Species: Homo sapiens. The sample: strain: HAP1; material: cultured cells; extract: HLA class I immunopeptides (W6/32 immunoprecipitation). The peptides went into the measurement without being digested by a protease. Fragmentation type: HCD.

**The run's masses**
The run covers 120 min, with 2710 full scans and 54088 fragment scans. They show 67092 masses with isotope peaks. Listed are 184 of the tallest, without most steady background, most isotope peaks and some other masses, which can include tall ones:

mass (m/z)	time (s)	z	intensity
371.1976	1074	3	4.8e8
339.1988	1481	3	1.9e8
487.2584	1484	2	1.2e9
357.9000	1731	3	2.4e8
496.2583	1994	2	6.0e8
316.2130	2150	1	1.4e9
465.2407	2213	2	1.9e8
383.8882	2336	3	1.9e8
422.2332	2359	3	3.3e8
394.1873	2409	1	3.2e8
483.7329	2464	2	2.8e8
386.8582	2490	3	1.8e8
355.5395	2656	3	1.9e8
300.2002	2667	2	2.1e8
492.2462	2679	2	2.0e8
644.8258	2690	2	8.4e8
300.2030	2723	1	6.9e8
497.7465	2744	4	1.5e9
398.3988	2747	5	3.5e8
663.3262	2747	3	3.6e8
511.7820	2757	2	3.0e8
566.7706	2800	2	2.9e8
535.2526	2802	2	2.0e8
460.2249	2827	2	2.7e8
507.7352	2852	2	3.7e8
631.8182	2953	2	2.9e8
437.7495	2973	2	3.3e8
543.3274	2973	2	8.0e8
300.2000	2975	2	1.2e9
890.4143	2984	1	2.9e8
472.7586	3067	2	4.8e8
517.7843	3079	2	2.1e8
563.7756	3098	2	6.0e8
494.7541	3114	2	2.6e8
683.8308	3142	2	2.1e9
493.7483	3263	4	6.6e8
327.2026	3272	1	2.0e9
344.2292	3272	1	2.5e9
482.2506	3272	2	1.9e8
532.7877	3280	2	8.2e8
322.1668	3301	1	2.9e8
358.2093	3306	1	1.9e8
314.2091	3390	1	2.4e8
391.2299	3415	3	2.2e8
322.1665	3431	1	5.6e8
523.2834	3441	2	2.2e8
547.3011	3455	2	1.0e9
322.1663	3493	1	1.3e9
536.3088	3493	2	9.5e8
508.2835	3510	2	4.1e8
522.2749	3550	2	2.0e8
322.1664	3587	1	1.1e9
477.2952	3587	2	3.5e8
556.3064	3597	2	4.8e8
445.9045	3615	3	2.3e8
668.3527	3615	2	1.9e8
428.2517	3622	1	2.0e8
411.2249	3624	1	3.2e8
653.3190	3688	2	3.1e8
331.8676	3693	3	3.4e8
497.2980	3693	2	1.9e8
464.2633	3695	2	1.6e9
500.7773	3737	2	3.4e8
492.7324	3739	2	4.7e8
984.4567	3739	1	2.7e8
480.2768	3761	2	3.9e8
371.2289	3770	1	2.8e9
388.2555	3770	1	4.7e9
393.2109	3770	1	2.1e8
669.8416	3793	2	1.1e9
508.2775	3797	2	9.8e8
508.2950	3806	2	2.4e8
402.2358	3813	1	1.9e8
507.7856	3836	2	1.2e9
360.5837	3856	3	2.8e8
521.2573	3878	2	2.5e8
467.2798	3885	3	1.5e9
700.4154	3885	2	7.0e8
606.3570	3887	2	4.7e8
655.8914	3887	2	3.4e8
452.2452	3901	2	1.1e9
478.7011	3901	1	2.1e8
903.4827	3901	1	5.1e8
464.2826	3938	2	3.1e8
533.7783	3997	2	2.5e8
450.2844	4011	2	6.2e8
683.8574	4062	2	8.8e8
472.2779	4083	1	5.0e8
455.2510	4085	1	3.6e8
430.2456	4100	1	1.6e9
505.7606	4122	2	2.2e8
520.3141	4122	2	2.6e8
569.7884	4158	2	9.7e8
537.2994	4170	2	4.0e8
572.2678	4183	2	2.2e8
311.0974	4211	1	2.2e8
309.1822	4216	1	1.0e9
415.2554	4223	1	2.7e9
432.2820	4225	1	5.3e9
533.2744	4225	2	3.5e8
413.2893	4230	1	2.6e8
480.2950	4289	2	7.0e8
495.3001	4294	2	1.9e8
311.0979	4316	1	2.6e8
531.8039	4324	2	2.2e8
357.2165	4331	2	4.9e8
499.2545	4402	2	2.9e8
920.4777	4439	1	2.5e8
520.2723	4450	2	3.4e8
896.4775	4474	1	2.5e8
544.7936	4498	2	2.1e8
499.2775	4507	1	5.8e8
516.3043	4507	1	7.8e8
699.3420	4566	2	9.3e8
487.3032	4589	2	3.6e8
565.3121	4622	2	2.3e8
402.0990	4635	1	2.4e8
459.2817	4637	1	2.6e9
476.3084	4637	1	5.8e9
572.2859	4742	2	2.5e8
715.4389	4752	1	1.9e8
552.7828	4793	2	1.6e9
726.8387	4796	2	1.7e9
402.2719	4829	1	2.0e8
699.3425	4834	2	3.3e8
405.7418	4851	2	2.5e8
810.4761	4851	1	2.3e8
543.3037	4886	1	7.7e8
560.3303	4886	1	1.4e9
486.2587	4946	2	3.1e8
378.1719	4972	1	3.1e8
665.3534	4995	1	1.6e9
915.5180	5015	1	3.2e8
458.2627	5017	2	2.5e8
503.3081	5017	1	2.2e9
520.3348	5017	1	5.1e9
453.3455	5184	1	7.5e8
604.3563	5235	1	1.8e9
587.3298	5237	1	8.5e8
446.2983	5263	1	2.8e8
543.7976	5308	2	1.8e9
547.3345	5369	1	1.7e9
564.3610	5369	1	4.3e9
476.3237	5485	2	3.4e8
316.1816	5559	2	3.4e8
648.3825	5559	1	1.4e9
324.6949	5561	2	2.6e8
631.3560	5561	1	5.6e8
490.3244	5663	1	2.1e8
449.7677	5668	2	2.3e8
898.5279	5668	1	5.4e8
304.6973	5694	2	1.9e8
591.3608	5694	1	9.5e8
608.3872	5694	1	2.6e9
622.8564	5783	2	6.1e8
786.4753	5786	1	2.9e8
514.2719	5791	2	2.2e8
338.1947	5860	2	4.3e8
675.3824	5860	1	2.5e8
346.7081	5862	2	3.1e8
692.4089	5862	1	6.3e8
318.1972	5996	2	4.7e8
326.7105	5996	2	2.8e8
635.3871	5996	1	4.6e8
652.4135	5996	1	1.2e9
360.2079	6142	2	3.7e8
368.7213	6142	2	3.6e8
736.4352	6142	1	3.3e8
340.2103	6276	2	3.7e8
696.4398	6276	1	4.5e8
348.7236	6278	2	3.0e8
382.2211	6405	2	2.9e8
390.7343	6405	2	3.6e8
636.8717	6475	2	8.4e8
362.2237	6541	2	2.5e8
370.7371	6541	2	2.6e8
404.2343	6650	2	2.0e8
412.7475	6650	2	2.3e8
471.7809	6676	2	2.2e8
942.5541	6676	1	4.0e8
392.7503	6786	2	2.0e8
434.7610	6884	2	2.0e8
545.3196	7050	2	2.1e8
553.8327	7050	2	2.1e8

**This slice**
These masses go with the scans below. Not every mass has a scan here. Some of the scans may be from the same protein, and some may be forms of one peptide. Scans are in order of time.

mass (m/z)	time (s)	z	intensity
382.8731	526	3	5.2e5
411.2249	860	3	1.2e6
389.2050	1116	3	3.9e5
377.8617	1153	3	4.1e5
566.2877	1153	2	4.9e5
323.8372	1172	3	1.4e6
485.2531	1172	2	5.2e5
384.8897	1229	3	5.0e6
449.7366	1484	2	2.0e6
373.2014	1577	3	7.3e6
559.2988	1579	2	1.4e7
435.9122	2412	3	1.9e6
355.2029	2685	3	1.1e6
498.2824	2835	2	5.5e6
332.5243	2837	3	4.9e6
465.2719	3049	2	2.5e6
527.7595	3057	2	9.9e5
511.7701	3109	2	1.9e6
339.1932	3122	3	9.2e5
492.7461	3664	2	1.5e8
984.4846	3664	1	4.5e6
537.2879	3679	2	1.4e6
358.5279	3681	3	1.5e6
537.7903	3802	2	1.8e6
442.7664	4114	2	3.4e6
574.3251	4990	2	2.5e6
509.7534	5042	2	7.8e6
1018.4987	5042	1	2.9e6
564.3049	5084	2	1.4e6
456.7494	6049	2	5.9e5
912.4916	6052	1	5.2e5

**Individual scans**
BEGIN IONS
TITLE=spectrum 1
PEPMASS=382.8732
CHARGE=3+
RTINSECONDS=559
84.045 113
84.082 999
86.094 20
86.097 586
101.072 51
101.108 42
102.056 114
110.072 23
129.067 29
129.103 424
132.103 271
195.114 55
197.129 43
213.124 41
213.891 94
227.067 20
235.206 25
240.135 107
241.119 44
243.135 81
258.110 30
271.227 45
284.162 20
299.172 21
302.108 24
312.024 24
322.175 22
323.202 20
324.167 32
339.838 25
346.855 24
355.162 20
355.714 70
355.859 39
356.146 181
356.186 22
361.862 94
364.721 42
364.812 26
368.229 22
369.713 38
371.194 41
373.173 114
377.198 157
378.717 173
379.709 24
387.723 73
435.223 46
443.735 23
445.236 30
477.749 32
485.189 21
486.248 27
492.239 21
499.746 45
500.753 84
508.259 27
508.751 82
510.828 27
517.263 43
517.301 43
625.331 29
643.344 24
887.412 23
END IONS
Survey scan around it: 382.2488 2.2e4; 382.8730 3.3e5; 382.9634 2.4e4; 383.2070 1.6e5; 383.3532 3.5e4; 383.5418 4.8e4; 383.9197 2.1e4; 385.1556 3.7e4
Candidates, best first:
1. KEDEKKQEL (0.99)
From: Protein FAM13A (FAM13A, O94988)
Interpreted peaks:
132.103 y1
517.301 y4
323.202 y5^2+
387.723 y6^2+
445.236 y7^2+
373.173 b3
379.709 b6^2+
443.735 b7^2+
508.259 b8^2+
243.135 y2-H2O
371.194 y3-H2O
378.717 y6-H2O^2+
500.753 y8-H2O^2+
240.135 b2-H2O
241.119 b2-NH3
355.162 b3-H2O
356.146 b3-NH3
485.189 b4-NH3
435.223 b7-NH3^2+
499.746 b8-NH3^2+
101.108 a1
377.198 prec-NH3^3+
258.110 internal-QE
84.045 immonium E-H2O
84.082 immonium K-NH3
86.097 immonium L/I
101.072 immonium Q
102.056 immonium E

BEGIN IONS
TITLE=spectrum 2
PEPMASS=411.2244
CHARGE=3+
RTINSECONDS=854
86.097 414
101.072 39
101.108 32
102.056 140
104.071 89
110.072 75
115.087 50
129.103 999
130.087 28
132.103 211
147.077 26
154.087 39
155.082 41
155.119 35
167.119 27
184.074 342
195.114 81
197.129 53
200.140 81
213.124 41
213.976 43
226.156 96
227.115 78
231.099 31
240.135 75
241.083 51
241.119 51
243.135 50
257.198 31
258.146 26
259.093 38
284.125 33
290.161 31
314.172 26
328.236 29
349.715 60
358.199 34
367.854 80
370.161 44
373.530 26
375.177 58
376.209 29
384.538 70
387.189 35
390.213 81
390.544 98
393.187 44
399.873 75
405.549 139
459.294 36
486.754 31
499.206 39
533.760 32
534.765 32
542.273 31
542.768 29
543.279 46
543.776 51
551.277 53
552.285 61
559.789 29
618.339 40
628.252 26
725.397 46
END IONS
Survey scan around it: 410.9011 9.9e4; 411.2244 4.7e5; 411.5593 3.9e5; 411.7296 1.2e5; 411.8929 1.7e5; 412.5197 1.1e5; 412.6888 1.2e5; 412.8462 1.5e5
Candidates, best first:
1. KEEEEKKAQL (0.99)
From: Cytoskeleton-associated protein 2-like (CKAP2L, Q8IYA6)
Interpreted peaks:
132.103 y1
459.294 y4
552.285 y9^2+
258.146 b2
387.189 b3
486.754 b8^2+
243.135 y2-NH3
314.172 y3-NH3
349.715 y6-H2O^2+
543.279 y9-H2O^2+
543.776 y9-NH3^2+
240.135 b2-H2O
241.119 b2-NH3
370.161 b3-NH3
499.206 b4-NH3
628.252 b5-NH3
542.273 b9-NH3^2+
101.108 a1
405.549 prec-NH3^3+
328.236 internal-KKA
86.097 immonium L/I
101.072 immonium Q
102.056 immonium E

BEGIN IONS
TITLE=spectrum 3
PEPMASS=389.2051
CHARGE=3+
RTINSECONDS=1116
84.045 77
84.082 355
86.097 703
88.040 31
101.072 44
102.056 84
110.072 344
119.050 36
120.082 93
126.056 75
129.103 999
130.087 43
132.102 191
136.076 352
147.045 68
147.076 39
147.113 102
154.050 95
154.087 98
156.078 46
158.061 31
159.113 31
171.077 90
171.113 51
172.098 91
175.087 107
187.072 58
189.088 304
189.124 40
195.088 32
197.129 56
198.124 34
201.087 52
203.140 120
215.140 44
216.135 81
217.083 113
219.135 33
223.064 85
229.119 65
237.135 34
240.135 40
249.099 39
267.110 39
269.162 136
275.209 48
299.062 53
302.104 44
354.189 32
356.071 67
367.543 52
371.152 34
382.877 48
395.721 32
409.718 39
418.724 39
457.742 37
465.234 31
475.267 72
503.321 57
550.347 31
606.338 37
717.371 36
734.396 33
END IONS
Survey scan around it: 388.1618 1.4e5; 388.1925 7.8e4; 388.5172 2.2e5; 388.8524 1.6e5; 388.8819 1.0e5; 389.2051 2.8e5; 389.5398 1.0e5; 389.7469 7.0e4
Candidates, best first:
1. SESKQTHVHL (0.99)
From: Kelch repeat and BTB domain-containing protein 2 (KBTBD2, Q8IY47)
Interpreted peaks:
132.102 y1
269.162 y2
606.338 y5
734.396 y6
475.267 y8^2+
217.083 b2
717.371 y6-NH3
189.088 a2
84.045 immonium E-H2O
84.082 immonium K-NH3
86.097 immonium L/I
101.072 immonium Q
102.056 immonium E
110.072 immonium H

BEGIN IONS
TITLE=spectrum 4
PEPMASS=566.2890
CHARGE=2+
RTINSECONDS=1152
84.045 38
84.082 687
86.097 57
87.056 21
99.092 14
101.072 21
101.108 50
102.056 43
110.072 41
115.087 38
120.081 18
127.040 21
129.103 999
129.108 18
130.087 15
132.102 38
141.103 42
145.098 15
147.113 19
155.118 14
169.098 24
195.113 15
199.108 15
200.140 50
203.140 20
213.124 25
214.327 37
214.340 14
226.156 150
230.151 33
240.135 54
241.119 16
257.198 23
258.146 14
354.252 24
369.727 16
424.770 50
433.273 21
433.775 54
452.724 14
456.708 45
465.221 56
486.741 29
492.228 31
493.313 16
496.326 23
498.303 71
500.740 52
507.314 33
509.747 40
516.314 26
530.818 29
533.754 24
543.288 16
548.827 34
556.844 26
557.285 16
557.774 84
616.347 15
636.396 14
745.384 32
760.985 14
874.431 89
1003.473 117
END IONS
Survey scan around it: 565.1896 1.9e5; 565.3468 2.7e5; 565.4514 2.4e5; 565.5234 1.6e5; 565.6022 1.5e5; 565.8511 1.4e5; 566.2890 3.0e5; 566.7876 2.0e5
Candidates, best first:
1. KEEERQEAL (0.99)
From: Complexin-1 (CPLX1, O14810) (or a close relative)
Interpreted peaks:
132.102 y1
203.140 y2
616.347 y5
745.384 y6
874.431 y7
1003.473 y8
258.146 b2
465.221 b7^2+
500.740 b8^2+
240.135 b2-H2O
241.119 b2-NH3
456.708 b7-NH3^2+
492.228 b8-NH3^2+
101.108 a1
230.151 a2
557.285 prec-H2O^2+
557.774 prec-NH3^2+
84.045 immonium E-H2O
84.082 immonium K-NH3
86.097 immonium L/I
101.072 immonium Q
102.056 immonium E

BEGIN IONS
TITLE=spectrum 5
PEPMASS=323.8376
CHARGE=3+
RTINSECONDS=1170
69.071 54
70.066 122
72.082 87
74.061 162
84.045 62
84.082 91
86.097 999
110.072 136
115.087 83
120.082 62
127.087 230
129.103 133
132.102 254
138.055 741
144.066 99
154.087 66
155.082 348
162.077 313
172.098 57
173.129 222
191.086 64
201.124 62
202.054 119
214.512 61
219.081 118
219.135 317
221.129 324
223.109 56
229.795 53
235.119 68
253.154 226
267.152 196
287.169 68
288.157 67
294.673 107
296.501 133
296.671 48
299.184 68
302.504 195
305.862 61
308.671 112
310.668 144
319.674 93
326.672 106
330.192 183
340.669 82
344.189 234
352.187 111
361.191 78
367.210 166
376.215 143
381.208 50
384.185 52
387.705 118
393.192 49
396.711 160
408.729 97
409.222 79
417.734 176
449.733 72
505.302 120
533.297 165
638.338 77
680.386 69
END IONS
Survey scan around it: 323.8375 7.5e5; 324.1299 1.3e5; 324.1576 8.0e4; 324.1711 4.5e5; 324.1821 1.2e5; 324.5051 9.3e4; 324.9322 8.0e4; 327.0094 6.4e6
Candidates, best first:
1. AM[Oxidation]AARPHSI (0.99)
From: Heterogeneous nuclear ribonucleoproteins A2/B1 (HNRNPA2B1, P22626)
Interpreted peaks:
132.102 y1
219.135 y2
680.386 y6
376.215 y7^2+
449.733 y8^2+
219.081 b2
201.124 y2-H2O
367.210 y7-H2O^2+
417.734 y8-CH4SO^2+
155.082 b2-CH4SO
191.086 a2
302.504 prec-CH4SO^3+
299.184 internal-AAR
70.066 immonium P
86.097 immonium L/I
110.072 immonium H

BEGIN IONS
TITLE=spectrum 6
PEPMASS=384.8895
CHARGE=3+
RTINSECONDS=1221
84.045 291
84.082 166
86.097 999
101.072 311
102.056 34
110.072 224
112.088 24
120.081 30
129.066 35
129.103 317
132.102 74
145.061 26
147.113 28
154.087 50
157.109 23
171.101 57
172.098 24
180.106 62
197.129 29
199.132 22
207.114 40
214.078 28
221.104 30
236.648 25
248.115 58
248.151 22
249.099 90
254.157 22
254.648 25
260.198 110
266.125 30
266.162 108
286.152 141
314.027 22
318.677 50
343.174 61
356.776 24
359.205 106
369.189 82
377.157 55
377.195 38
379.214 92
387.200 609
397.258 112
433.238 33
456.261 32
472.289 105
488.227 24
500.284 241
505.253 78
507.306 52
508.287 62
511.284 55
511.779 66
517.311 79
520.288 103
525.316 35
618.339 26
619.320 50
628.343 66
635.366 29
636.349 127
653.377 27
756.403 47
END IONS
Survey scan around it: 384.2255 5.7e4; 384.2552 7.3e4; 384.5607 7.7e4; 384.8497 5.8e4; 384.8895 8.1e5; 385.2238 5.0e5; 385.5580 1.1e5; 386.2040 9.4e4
Candidates, best first:
1. RETLQQHKL (0.99)
From: Endoplasmin (HSP90B1, P14625)
Interpreted peaks:
132.102 y1
260.198 y2
397.258 y3
199.132 y3^2+
525.316 y4
653.377 y5
286.152 b2
387.200 b3
500.284 b4
628.343 b5
756.403 b6
511.284 b8^2+
507.306 y4-H2O
508.287 y4-NH3
254.648 y4-NH3^2+
636.349 y5-NH3
318.677 y5-NH3^2+
369.189 b3-H2O
359.205 a3
472.289 a4
379.214 prec-NH3^3+
266.125 internal-QH
266.162 internal-HK
84.045 immonium E-H2O
84.082 immonium K-NH3
86.097 immonium L/I
101.072 immonium Q
102.056 immonium E
110.072 immonium H
112.088 immonium R-NH3

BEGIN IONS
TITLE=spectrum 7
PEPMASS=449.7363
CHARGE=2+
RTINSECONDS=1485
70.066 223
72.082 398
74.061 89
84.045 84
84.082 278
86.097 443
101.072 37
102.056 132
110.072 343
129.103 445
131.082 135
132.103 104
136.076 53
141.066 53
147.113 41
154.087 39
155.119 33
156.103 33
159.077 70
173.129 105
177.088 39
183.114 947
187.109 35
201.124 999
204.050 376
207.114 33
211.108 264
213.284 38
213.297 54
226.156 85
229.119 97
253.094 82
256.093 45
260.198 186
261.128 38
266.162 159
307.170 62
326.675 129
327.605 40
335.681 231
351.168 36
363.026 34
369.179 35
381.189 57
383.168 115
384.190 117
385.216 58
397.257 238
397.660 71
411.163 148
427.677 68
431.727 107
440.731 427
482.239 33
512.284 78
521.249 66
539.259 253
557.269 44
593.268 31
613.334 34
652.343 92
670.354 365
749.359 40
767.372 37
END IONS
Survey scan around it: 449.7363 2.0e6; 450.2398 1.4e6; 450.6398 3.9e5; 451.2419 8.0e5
Candidates, best first:
1. EVGTDHKL (0.99)
From: Protein TASOR (TASOR, Q9UK61)
Interpreted peaks:
132.103 y1
260.198 y2
397.257 y3
512.284 y4
613.334 y5
307.170 y5^2+
670.354 y6
335.681 y6^2+
385.216 y7^2+
229.119 b2
767.372 b7
384.190 b7^2+
652.343 y6-H2O
326.675 y6-H2O^2+
211.108 b2-H2O
369.179 b4-H2O
749.359 b7-H2O
102.056 a1
201.124 a2
440.731 prec-H2O^2+
131.082 internal-GT-CO
141.066 internal-GT-H2O
159.077 internal-GT
253.094 internal-DH
266.162 internal-HK
381.189 internal-DHK
411.163 internal-GTDH
482.239 internal-TDHK
72.082 immonium V
74.061 immonium T
84.045 immonium E-H2O
84.082 immonium K-NH3
86.097 immonium L/I
110.072 immonium H

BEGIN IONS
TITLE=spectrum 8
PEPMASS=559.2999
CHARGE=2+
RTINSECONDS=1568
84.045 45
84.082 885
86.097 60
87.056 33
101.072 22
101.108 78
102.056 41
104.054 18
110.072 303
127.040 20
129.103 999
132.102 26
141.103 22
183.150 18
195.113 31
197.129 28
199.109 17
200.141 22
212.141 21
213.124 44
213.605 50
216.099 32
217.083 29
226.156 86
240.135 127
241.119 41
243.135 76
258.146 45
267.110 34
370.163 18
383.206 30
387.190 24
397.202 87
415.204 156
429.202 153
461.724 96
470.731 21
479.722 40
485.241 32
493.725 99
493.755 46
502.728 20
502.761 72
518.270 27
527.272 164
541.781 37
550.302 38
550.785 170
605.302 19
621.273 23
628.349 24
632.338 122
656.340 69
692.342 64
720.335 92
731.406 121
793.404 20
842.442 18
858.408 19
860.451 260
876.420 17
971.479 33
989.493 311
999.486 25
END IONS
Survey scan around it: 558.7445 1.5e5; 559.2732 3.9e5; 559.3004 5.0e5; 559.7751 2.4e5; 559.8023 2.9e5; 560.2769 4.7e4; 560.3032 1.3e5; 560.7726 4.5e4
Candidates, best first:
1. KEEVSRQEL (0.99)
From: Transcriptional adapter 3 (TADA3, O75528)
Interpreted peaks:
132.102 y1
632.338 y5
731.406 y6
860.451 y7
989.493 y8
258.146 b2
387.190 b3
493.755 b8^2+
243.135 y2-H2O
842.442 y7-H2O
971.479 y8-H2O
240.135 b2-H2O
241.119 b2-NH3
370.163 b3-NH3
485.241 b8-NH3^2+
101.108 a1
550.785 prec-NH3^2+
84.045 immonium E-H2O
84.082 immonium K-NH3
86.097 immonium L/I
101.072 immonium Q
102.056 immonium E

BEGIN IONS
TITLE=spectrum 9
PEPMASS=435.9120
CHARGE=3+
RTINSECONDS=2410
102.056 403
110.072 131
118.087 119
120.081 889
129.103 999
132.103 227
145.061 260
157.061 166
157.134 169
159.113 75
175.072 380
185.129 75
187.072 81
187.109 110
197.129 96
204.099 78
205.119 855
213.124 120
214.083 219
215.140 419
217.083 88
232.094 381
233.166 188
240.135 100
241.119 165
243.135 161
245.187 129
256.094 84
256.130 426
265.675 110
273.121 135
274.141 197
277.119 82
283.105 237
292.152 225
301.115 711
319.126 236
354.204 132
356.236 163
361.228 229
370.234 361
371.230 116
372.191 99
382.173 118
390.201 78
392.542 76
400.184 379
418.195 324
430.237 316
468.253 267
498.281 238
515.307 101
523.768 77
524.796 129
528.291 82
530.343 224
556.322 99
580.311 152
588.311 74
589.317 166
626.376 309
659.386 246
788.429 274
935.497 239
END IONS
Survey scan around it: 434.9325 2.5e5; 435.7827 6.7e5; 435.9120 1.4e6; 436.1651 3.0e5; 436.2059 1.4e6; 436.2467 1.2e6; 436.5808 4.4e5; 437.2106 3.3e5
Candidates, best first:
1. KELFEENRKL (0.99)
From: Protein TASOR (TASOR, Q9UK61)
Interpreted peaks:
132.103 y1
530.343 y4
265.675 y4^2+
659.386 y5
788.429 y6
935.497 y7
468.253 y7^2+
524.796 y8^2+
589.317 y9^2+
371.230 b3
523.768 b8^2+
580.311 y9-H2O^2+
240.135 b2-H2O
241.119 b2-NH3
354.204 b3-NH3
430.237 prec-NH3^3+
372.191 internal-ELF-H2O
390.201 internal-ELF
528.291 internal-ENRK
102.056 immonium E
120.081 immonium F

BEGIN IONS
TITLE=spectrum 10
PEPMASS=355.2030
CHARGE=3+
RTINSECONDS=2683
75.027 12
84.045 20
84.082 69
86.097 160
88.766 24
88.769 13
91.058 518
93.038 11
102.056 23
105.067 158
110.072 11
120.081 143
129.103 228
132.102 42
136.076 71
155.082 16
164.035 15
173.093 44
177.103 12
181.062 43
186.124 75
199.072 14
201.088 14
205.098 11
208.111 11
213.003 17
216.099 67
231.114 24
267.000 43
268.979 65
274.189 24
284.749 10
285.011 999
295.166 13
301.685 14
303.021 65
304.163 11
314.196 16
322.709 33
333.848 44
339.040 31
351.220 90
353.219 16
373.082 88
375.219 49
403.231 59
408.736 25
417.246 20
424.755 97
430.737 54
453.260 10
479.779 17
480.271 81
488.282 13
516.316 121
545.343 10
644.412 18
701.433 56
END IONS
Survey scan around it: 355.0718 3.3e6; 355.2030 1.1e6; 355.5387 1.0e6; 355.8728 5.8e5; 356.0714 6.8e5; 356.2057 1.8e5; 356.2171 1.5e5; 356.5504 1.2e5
Candidates, best first:
1. SQFGKLERV (0.99)
From: Heterogeneous nuclear ribonucleoprotein Q (SYNCRIP, O60506)
Interpreted peaks:
274.189 y2
403.231 y3
516.316 y4
644.412 y5
322.709 y5^2+
701.433 y6
351.220 y6^2+
424.755 y7^2+
216.099 b2
314.196 y5-NH3^2+
479.779 y8-H2O^2+
480.271 y8-NH3^2+
199.072 b2-NH3
84.045 immonium E-H2O
84.082 immonium K-NH3
86.097 immonium L/I
102.056 immonium E
120.081 immonium F

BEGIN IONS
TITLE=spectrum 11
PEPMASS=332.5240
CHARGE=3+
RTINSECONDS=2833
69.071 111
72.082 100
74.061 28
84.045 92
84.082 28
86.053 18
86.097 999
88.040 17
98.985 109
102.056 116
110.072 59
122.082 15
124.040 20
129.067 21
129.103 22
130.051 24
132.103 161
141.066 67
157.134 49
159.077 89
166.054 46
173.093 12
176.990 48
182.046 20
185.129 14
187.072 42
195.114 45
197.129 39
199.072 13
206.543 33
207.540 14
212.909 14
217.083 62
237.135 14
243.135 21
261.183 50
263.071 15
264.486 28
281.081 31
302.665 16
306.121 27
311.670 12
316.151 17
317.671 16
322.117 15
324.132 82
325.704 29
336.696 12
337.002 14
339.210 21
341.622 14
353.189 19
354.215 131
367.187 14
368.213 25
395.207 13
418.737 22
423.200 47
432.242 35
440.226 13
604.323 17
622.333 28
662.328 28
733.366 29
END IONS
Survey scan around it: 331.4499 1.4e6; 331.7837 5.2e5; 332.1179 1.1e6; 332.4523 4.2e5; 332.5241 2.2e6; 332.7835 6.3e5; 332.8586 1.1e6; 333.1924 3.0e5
Candidates, best first:
1. GEHVKAIEI (0.99)
From: Intraflagellar transport protein 122 homolog (IFT122, Q9HBG6)
Interpreted peaks:
132.103 y1
187.072 b2
324.132 b3
423.200 b4
622.333 b6
311.670 b6^2+
368.213 b7^2+
243.135 y2-H2O
306.121 b3-H2O
604.323 b6-H2O
302.665 b6-H2O^2+
159.077 a2
395.207 a4
157.134 internal-AI-CO
185.129 internal-AI
237.135 internal-HV
72.082 immonium V
84.045 immonium E-H2O
84.082 immonium K-NH3
86.097 immonium L/I
102.056 immonium E
110.072 immonium H

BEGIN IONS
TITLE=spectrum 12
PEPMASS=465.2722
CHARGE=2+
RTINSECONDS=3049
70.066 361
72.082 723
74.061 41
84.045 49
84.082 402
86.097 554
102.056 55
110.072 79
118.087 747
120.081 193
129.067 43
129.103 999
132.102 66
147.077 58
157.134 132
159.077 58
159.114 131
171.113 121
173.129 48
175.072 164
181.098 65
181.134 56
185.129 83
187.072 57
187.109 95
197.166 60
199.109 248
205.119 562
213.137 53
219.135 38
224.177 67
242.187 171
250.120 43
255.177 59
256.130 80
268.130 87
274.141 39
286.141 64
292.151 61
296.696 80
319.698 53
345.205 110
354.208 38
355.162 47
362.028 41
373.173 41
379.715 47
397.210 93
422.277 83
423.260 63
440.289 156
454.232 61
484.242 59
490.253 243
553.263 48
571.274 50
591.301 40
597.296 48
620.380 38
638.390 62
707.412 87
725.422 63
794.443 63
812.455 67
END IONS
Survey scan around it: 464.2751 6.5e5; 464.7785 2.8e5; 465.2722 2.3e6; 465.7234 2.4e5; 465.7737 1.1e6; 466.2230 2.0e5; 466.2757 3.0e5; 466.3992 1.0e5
Candidates, best first:
1. KLPTPTSSV (0.99)
From: WW domain-containing adapter protein with coiled-coil (WAC, Q9BTA9)
Interpreted peaks:
118.087 y1
205.119 y2
292.151 y3
490.253 y5
591.301 y6
242.187 b2
440.289 b4
638.390 b6
319.698 b6^2+
725.422 b7
812.455 b8
187.109 y2-H2O
274.141 y3-H2O
224.177 b2-H2O
422.277 b4-H2O
423.260 b4-NH3
620.380 b6-H2O
707.412 b7-H2O
354.208 b7-H2O^2+
794.443 b8-H2O
147.077 internal-SS-CO
171.113 internal-PT-CO
175.072 internal-SS
181.098 internal-PT-H2O
199.109 internal-PT
268.130 internal-PTS-H2O
286.141 internal-PTS
373.173 internal-PTSS
397.210 internal-PTPT
484.242 internal-PTPTS
571.274 internal-PTPTSS
70.066 immonium P
72.082 immonium V
74.061 immonium T
84.082 immonium K-NH3
86.097 immonium L/I

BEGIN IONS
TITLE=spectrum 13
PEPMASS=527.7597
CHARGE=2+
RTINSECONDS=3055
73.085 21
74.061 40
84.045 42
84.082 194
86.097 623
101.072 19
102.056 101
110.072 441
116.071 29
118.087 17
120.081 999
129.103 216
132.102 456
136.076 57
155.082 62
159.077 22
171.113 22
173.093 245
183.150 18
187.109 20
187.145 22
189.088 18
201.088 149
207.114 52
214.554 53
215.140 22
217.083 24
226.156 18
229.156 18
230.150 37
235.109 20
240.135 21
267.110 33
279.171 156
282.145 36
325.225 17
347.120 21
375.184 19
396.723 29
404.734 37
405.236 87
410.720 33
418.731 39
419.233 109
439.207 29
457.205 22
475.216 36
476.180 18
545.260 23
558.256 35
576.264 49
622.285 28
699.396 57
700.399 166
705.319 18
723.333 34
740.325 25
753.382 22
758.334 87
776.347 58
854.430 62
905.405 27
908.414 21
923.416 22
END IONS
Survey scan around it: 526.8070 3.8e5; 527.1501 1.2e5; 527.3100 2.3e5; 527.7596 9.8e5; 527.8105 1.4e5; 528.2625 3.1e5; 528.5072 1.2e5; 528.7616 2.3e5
Candidates, best first:
1. AETKDSGSFL (0.99)
From: Divergent protein kinase domain 2A (DIPK2A, Q8NDZ4)
Interpreted peaks:
132.102 y1
279.171 y2
753.382 y7
854.430 y8
201.088 b2
545.260 b5
776.347 b8
923.416 b9
758.334 b8-H2O
905.405 b9-H2O
173.093 a2
207.114 internal-SF-CO
230.150 internal-TK
235.109 internal-SF
347.120 internal-DSGS
74.061 immonium T
84.045 immonium E-H2O
84.082 immonium K-NH3
86.097 immonium L/I
102.056 immonium E
120.081 immonium F

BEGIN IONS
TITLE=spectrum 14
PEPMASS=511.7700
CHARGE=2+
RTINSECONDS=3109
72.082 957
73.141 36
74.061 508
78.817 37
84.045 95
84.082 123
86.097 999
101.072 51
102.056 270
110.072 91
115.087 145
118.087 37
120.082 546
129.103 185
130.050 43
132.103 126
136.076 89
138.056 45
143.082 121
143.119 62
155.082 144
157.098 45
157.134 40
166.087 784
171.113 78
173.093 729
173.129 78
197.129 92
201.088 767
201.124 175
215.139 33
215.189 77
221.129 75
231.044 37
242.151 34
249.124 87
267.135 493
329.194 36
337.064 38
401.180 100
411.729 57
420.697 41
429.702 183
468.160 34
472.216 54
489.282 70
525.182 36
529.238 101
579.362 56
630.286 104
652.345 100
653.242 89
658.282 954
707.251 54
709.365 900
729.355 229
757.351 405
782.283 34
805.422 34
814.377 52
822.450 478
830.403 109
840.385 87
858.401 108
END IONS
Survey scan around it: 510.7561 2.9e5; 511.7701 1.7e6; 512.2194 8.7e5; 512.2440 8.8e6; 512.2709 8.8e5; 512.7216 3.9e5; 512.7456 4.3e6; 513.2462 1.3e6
Candidates, best first:
1. AEIGYRNSL (0.99)
From: Dual specificity protein kinase TTK (TTK, P33981)
Interpreted peaks:
132.103 y1
489.282 y4
652.345 y5
709.365 y6
822.450 y7
411.729 y7^2+
201.088 b2
201.124 y2-H2O
805.422 y7-NH3
173.093 a2
84.045 immonium E-H2O
86.097 immonium L/I
102.056 immonium E
136.076 immonium Y
Probable co-eluting peptide: REDAGEVTF (2+, m/z 512.24): y1 166.087, y2 267.135, b3 401.180, b4 472.216, b5 529.238, b6 658.282, b7 757.351, b8 858.401

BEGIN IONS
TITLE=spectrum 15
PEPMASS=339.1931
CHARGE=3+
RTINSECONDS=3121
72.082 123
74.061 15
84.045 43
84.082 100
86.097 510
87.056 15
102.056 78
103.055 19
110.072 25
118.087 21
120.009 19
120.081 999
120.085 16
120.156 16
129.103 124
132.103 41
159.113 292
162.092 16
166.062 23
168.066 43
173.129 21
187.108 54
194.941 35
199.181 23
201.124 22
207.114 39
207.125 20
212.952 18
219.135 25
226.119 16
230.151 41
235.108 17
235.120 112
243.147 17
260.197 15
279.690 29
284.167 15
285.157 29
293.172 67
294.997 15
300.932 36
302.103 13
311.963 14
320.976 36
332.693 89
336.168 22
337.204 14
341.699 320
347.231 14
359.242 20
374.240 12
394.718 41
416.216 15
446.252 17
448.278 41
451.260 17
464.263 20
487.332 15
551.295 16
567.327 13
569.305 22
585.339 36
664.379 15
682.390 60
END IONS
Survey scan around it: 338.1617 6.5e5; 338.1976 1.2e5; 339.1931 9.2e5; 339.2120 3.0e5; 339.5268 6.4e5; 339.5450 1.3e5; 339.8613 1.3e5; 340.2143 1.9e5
Candidates, best first:
1. FSVPHTKSL (0.99)
From: Transcriptional adapter 3 (TADA3, O75528)
Interpreted peaks:
132.103 y1
219.135 y2
347.231 y3
448.278 y4
585.339 y5
293.172 y5^2+
682.390 y6
341.699 y6^2+
235.108 b2
201.124 y2-H2O
567.327 y5-H2O
284.167 y5-H2O^2+
664.379 y6-H2O
332.693 y6-H2O^2+
207.114 a2
159.113 internal-SV-CO
187.108 internal-SV
207.125 internal-PH-CO
230.151 internal-TK
235.120 internal-PH
336.168 internal-PHT
464.263 internal-PHTK
551.295 internal-PHTKS
72.082 immonium V
74.061 immonium T
84.082 immonium K-NH3
86.097 immonium L/I
110.072 immonium H
120.081 immonium F

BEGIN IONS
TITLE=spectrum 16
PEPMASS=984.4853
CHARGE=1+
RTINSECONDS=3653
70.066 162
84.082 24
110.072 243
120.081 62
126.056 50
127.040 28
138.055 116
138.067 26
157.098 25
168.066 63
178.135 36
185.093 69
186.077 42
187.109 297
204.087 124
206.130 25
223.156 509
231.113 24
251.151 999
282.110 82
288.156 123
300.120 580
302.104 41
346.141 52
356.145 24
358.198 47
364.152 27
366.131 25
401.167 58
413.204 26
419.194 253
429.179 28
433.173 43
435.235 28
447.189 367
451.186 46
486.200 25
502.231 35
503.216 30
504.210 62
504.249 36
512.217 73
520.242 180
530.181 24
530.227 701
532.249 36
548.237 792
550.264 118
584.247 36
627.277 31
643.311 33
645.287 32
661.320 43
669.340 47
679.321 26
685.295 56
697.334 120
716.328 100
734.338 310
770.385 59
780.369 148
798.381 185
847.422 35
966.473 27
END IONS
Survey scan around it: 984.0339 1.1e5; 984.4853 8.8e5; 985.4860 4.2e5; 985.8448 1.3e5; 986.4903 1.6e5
Candidates, best first:
1. HLPSDFTPA (0.99)
From: Hemoglobin subunit alpha (HBA, P01966, Bos taurus) (or a close relative), a common contaminant
Interpreted peaks:
187.109 y2
288.156 y3
734.338 y7
847.422 y8
251.151 b2
435.235 b4
550.264 b5
697.334 b6
798.381 b7
716.328 y7-H2O
532.249 b5-H2O
679.321 b6-H2O
780.369 b7-H2O
223.156 a2
669.340 a6
770.385 a7
966.473 prec-H2O
157.098 internal-PS-CO
185.093 internal-PS
282.110 internal-PSD-H2O
300.120 internal-PSD
346.141 internal-DFT-H2O
364.152 internal-DFT
413.204 internal-LPSD
447.189 internal-PSDF
451.186 internal-SDFT
548.237 internal-PSDFT
645.287 internal-PSDFTP
70.066 immonium P
110.072 immonium H
120.081 immonium F

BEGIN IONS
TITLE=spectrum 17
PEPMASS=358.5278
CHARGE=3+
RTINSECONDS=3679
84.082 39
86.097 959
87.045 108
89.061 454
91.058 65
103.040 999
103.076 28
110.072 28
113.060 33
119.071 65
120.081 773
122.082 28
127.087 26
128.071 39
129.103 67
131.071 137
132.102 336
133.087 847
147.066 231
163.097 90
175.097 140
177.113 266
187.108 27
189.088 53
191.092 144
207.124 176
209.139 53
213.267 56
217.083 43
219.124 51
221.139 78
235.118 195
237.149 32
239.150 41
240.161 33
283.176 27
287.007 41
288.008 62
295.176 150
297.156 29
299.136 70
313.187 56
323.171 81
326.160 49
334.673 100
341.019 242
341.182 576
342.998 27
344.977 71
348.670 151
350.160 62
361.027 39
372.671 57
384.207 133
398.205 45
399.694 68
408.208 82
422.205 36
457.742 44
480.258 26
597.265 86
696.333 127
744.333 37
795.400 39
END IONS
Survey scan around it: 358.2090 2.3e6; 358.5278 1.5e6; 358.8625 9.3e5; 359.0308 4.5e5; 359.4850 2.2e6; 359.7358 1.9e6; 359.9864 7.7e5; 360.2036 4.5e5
Candidates, best first:
1. SEKHDVVFL (0.99)
From: Clathrin heavy chain 1 (CLTC, Q00610)
Interpreted peaks:
132.102 y1
217.083 b2
597.265 b5
299.136 b5^2+
696.333 b6
348.670 b6^2+
795.400 b7
398.205 b7^2+
189.088 a2
480.258 internal-KHDV
84.082 immonium K-NH3
86.097 immonium L/I
110.072 immonium H
120.081 immonium F

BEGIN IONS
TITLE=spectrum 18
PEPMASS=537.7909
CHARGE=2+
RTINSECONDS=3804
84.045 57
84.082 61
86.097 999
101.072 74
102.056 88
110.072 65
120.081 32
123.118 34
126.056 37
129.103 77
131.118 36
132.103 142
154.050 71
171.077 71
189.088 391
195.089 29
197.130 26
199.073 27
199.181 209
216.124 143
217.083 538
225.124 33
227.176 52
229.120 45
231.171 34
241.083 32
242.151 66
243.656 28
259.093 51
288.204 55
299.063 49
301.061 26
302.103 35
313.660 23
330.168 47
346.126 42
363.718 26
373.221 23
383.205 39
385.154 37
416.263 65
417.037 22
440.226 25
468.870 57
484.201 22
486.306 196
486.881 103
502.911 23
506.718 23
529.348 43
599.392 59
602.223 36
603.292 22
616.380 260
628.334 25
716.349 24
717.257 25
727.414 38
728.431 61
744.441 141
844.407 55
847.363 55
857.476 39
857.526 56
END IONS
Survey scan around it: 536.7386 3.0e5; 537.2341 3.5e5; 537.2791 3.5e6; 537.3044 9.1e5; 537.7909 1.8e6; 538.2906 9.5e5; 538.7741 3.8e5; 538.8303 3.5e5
Candidates, best first:
1. SEEKLEQVL (0.55)
2. another sequence or form (0.45)
From: Isocitrate dehydrogenase [NAD] subunit beta, mitochondrial (IDH3B, O43837), if the peptide is right
Interpreted peaks:
132.103 y1
231.171 y2
217.083 b2
346.126 b3
716.349 b6
844.407 b7
199.073 b2-H2O
189.088 a2
241.083 internal-EE-H2O
259.093 internal-EE
84.045 immonium E-H2O
84.082 immonium K-NH3
86.097 immonium L/I
101.072 immonium Q
102.056 immonium E
Probable co-eluting peptide: SEEELPTRL (2+, m/z 537.28): y2 288.204, y4 486.306, y5 599.392, y6 728.431, y7 857.476

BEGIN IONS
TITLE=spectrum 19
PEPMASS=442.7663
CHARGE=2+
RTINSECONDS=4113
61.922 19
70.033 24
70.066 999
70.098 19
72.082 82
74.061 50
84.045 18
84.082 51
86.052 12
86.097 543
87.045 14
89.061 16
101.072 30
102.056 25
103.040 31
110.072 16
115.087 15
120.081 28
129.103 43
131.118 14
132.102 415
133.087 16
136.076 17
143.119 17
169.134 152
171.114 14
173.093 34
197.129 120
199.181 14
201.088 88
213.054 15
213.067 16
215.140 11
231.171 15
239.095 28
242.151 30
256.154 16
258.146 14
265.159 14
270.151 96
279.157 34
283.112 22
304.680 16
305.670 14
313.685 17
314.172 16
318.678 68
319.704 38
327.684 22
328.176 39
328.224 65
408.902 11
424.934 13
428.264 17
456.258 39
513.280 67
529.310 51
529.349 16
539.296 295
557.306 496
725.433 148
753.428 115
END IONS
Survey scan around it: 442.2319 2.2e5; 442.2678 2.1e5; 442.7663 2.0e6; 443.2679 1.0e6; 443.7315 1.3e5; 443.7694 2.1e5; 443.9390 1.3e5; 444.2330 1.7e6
Candidates, best first:
1. REGLTPVL (0.95)
From: Chaperone Ric-8B (RIC8B, Q9NVN3)
Interpreted peaks:
132.102 y1
231.171 y2
328.224 y3
456.258 b4
557.306 b5
279.157 b5^2+
327.684 b6^2+
753.428 b7
539.296 b5-H2O
270.151 b5-H2O^2+
318.678 b6-H2O^2+
428.264 a4
529.310 a5
725.433 a7
143.119 internal-GL-CO
169.134 internal-PV-CO
171.114 internal-GL
197.129 internal-PV
215.140 internal-LT
70.066 immonium P
72.082 immonium V
74.061 immonium T
84.045 immonium E-H2O
86.097 immonium L/I
102.056 immonium E

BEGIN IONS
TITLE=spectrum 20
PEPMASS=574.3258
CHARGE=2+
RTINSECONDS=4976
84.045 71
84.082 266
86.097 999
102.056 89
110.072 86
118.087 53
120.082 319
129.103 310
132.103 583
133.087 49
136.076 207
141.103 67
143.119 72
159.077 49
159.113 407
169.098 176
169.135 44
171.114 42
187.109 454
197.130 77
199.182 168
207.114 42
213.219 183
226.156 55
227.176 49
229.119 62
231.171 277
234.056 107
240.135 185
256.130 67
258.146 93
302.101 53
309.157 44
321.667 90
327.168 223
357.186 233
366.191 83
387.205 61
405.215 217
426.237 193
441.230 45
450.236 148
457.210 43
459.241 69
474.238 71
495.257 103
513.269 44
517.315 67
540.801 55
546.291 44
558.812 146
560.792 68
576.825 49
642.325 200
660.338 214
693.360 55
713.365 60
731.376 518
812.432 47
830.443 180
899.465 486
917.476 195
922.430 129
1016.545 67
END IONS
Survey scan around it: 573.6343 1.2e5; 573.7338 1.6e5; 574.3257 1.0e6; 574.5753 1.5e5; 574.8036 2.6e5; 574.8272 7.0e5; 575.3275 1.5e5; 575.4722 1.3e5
Candidates, best first:
1. KEFPASAVSVL (0.99)
From: Golgi-associated kinase 1B (GASK1B, Q6UWH4)
Interpreted peaks:
132.103 y1
231.171 y2
258.146 b2
405.215 b3
660.338 b6
731.376 b7
366.191 b7^2+
830.443 b8
917.476 b9
459.241 b9^2+
1016.545 b10
240.135 b2-H2O
387.205 b3-H2O
642.325 b6-H2O
321.667 b6-H2O^2+
713.365 b7-H2O
357.186 b7-H2O^2+
812.432 b8-H2O
899.465 b9-H2O
450.236 b9-H2O^2+
141.103 internal-PA-CO
143.119 internal-AV-CO
159.077 internal-AS
159.113 internal-VS-CO
169.098 internal-PA
171.114 internal-AV
187.109 internal-VS
256.130 internal-PAS
327.168 internal-PASA
426.237 internal-PASAV
513.269 internal-PASAVS
84.045 immonium E-H2O
84.082 immonium K-NH3
86.097 immonium L/I
102.056 immonium E
120.082 immonium F

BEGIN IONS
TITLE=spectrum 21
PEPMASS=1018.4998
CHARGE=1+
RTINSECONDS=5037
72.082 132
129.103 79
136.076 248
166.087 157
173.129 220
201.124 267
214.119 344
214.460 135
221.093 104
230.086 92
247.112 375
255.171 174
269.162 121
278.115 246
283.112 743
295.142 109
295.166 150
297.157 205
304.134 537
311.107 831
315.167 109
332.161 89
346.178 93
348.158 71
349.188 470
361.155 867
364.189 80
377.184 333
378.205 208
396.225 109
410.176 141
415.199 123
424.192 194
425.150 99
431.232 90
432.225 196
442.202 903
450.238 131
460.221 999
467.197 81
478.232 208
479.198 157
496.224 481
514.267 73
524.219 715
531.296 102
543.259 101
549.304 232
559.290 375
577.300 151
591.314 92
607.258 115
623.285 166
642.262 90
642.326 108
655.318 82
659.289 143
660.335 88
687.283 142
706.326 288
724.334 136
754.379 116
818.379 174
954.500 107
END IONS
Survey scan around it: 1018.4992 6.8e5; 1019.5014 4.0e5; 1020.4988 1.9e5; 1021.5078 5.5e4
Candidates, best first:
1. TVYGGVM[Oxidation]YI (0.99)
From: Kelch-like protein 13 (KLHL13, Q9P2N7)
Interpreted peaks:
295.166 y2
442.202 y3
655.318 y6
818.379 y7
201.124 b2
364.189 b3
478.232 b5
577.300 b6
724.334 b7
378.205 y3-CH4SO
424.192 y3-H2O
591.314 y6-CH4SO
754.379 y7-CH4SO
460.221 b5-H2O
559.290 b6-H2O
660.335 b7-CH4SO
706.326 b7-H2O
173.129 a2
450.238 a5
549.304 a6
954.500 prec-CH4SO
214.119 internal-GGV
278.115 internal-YGG
304.134 internal-GVM[Oxidation]
361.155 internal-GGVM[Oxidation]
377.184 internal-VYGG
410.176 internal-VM[Oxidation]Y
467.197 internal-GVM[Oxidation]Y
72.082 immonium V
136.076 immonium Y

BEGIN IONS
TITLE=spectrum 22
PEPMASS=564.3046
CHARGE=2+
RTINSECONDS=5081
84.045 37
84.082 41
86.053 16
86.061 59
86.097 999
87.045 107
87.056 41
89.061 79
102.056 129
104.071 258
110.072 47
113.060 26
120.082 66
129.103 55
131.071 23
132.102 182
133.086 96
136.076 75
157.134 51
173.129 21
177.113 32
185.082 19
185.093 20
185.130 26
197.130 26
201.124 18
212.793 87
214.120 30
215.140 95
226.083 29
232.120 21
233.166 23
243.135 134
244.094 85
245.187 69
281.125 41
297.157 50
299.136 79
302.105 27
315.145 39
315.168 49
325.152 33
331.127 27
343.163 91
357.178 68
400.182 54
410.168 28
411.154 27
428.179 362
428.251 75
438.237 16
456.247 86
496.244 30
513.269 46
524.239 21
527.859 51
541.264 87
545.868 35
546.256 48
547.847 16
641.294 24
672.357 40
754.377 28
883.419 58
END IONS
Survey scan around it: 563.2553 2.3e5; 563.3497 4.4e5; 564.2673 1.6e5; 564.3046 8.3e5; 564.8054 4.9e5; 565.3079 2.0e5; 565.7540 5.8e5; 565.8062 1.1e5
Candidates, best first:
1. IEGGVPSNEIL (0.95)
From: Cytoskeleton-associated protein 2-like (CKAP2L, Q8IYA6)
Interpreted peaks:
132.102 y1
245.187 y2
672.357 y6
243.135 b2
357.178 b4
456.247 b5
754.377 b8
883.419 b9
438.237 b5-H2O
215.140 a2
428.251 a5
214.120 internal-GGV
226.083 internal-EGG-H2O
244.094 internal-EGG
281.125 internal-PSN-H2O
299.136 internal-PSN
331.127 internal-SNE
343.163 internal-EGGV
428.179 internal-PSNE
541.264 internal-PSNEI
84.045 immonium E-H2O
86.097 immonium L/I
87.056 immonium N
102.056 immonium E

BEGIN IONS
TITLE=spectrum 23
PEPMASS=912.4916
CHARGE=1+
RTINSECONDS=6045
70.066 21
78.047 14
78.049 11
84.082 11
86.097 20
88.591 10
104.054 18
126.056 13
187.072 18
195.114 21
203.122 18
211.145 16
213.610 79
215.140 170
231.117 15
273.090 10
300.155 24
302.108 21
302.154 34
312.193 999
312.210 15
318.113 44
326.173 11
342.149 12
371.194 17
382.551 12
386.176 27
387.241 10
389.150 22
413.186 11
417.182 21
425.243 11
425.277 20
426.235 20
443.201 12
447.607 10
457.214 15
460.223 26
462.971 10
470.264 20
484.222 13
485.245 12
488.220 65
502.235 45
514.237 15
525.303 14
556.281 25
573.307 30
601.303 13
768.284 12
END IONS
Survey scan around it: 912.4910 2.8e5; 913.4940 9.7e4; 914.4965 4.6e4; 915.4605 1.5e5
Candidates, best first:
1. GEMVALPPV (0.99)
From: Kelch repeat and BTB domain-containing protein 2 (KBTBD2, Q8IY47)
Interpreted peaks:
215.140 y2
312.193 y3
425.277 y4
187.072 b2
318.113 b3
417.182 b4
488.220 b5
601.303 b6
460.223 a5
573.307 a6
195.114 internal-PP
203.122 internal-MV-CO
211.145 internal-LP
231.117 internal-MV
302.154 internal-MVA
70.066 immonium P
86.097 immonium L/I
104.054 immonium M

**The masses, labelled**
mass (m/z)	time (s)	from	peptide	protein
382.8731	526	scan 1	KEDEKKQEL	FAM13A
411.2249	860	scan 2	KEEEEKKAQL	CKAP2L
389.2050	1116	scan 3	SESKQTHVHL	KBTBD2
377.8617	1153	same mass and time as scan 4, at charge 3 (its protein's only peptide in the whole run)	KEEERQEAL	CPLX1 (or a close relative) (rests on one peptide)
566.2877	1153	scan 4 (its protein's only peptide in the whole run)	KEEERQEAL	CPLX1 (or a close relative) (rests on one peptide)
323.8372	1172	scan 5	AM[Oxidation]AARPHSI	HNRNPA2B1
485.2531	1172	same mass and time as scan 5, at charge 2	AM[Oxidation]AARPHSI	HNRNPA2B1
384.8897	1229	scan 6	RETLQQHKL	HSP90B1
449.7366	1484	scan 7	EVGTDHKL	TASOR
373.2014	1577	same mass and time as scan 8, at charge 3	KEEVSRQEL	TADA3
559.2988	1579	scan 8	KEEVSRQEL	TADA3
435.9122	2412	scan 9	KELFEENRKL	TASOR
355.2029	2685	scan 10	SQFGKLERV	SYNCRIP
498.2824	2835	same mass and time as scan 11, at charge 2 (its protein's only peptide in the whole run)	GEHVKAIEI	IFT122 (rests on one peptide)
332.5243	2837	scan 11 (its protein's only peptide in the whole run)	GEHVKAIEI	IFT122 (rests on one peptide)
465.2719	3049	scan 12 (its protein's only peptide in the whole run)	KLPTPTSSV	WAC (rests on one peptide)
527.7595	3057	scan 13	AETKDSGSFL	DIPK2A
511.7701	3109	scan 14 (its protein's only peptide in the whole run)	AEIGYRNSL	TTK (rests on one peptide)
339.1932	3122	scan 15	FSVPHTKSL	TADA3
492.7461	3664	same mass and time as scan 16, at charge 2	HLPSDFTPA	HBA of Bos taurus (or a close relative), a contaminant
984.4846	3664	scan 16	HLPSDFTPA	HBA of Bos taurus (or a close relative), a contaminant
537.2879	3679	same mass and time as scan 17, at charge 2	SEKHDVVFL	CLTC
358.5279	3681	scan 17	SEKHDVVFL	CLTC
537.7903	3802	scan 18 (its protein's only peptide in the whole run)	SEEKLEQVL (uncertain)	IDH3B, if the peptide is right (rests on one peptide)
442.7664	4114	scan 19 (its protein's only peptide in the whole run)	REGLTPVL	RIC8B (rests on one peptide)
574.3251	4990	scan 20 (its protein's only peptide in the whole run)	KEFPASAVSVL	GASK1B (rests on one peptide)
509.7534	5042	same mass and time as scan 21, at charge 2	TVYGGVM[Oxidation]YI	KLHL13
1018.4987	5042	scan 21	TVYGGVM[Oxidation]YI	KLHL13
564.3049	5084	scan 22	IEGGVPSNEIL	CKAP2L
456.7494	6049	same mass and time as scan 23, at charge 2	GEMVALPPV	KBTBD2
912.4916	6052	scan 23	GEMVALPPV	KBTBD2

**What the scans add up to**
- Scans 2 and 22: 2 peptides of Cytoskeleton-associated protein 2-like (CKAP2L, Q8IYA6). These scans cover residues 506-515 and 532-542 of its 745 residues.
- Scans 3 and 23: 2 peptides of Kelch repeat and BTB domain-containing protein 2 (KBTBD2, Q8IY47). These scans cover residues 65-74 and 615-623 of its 623 residues.
- Scans 7 and 9: 2 peptides of Protein TASOR (TASOR, Q9UK61). These scans cover residues 620-629 and 862-869 of its 1670 residues.
- Scans 8 and 15: 2 peptides of Transcriptional adapter 3 (TADA3, O75528). These scans cover residues 306-314 and 372-380 of its 432 residues.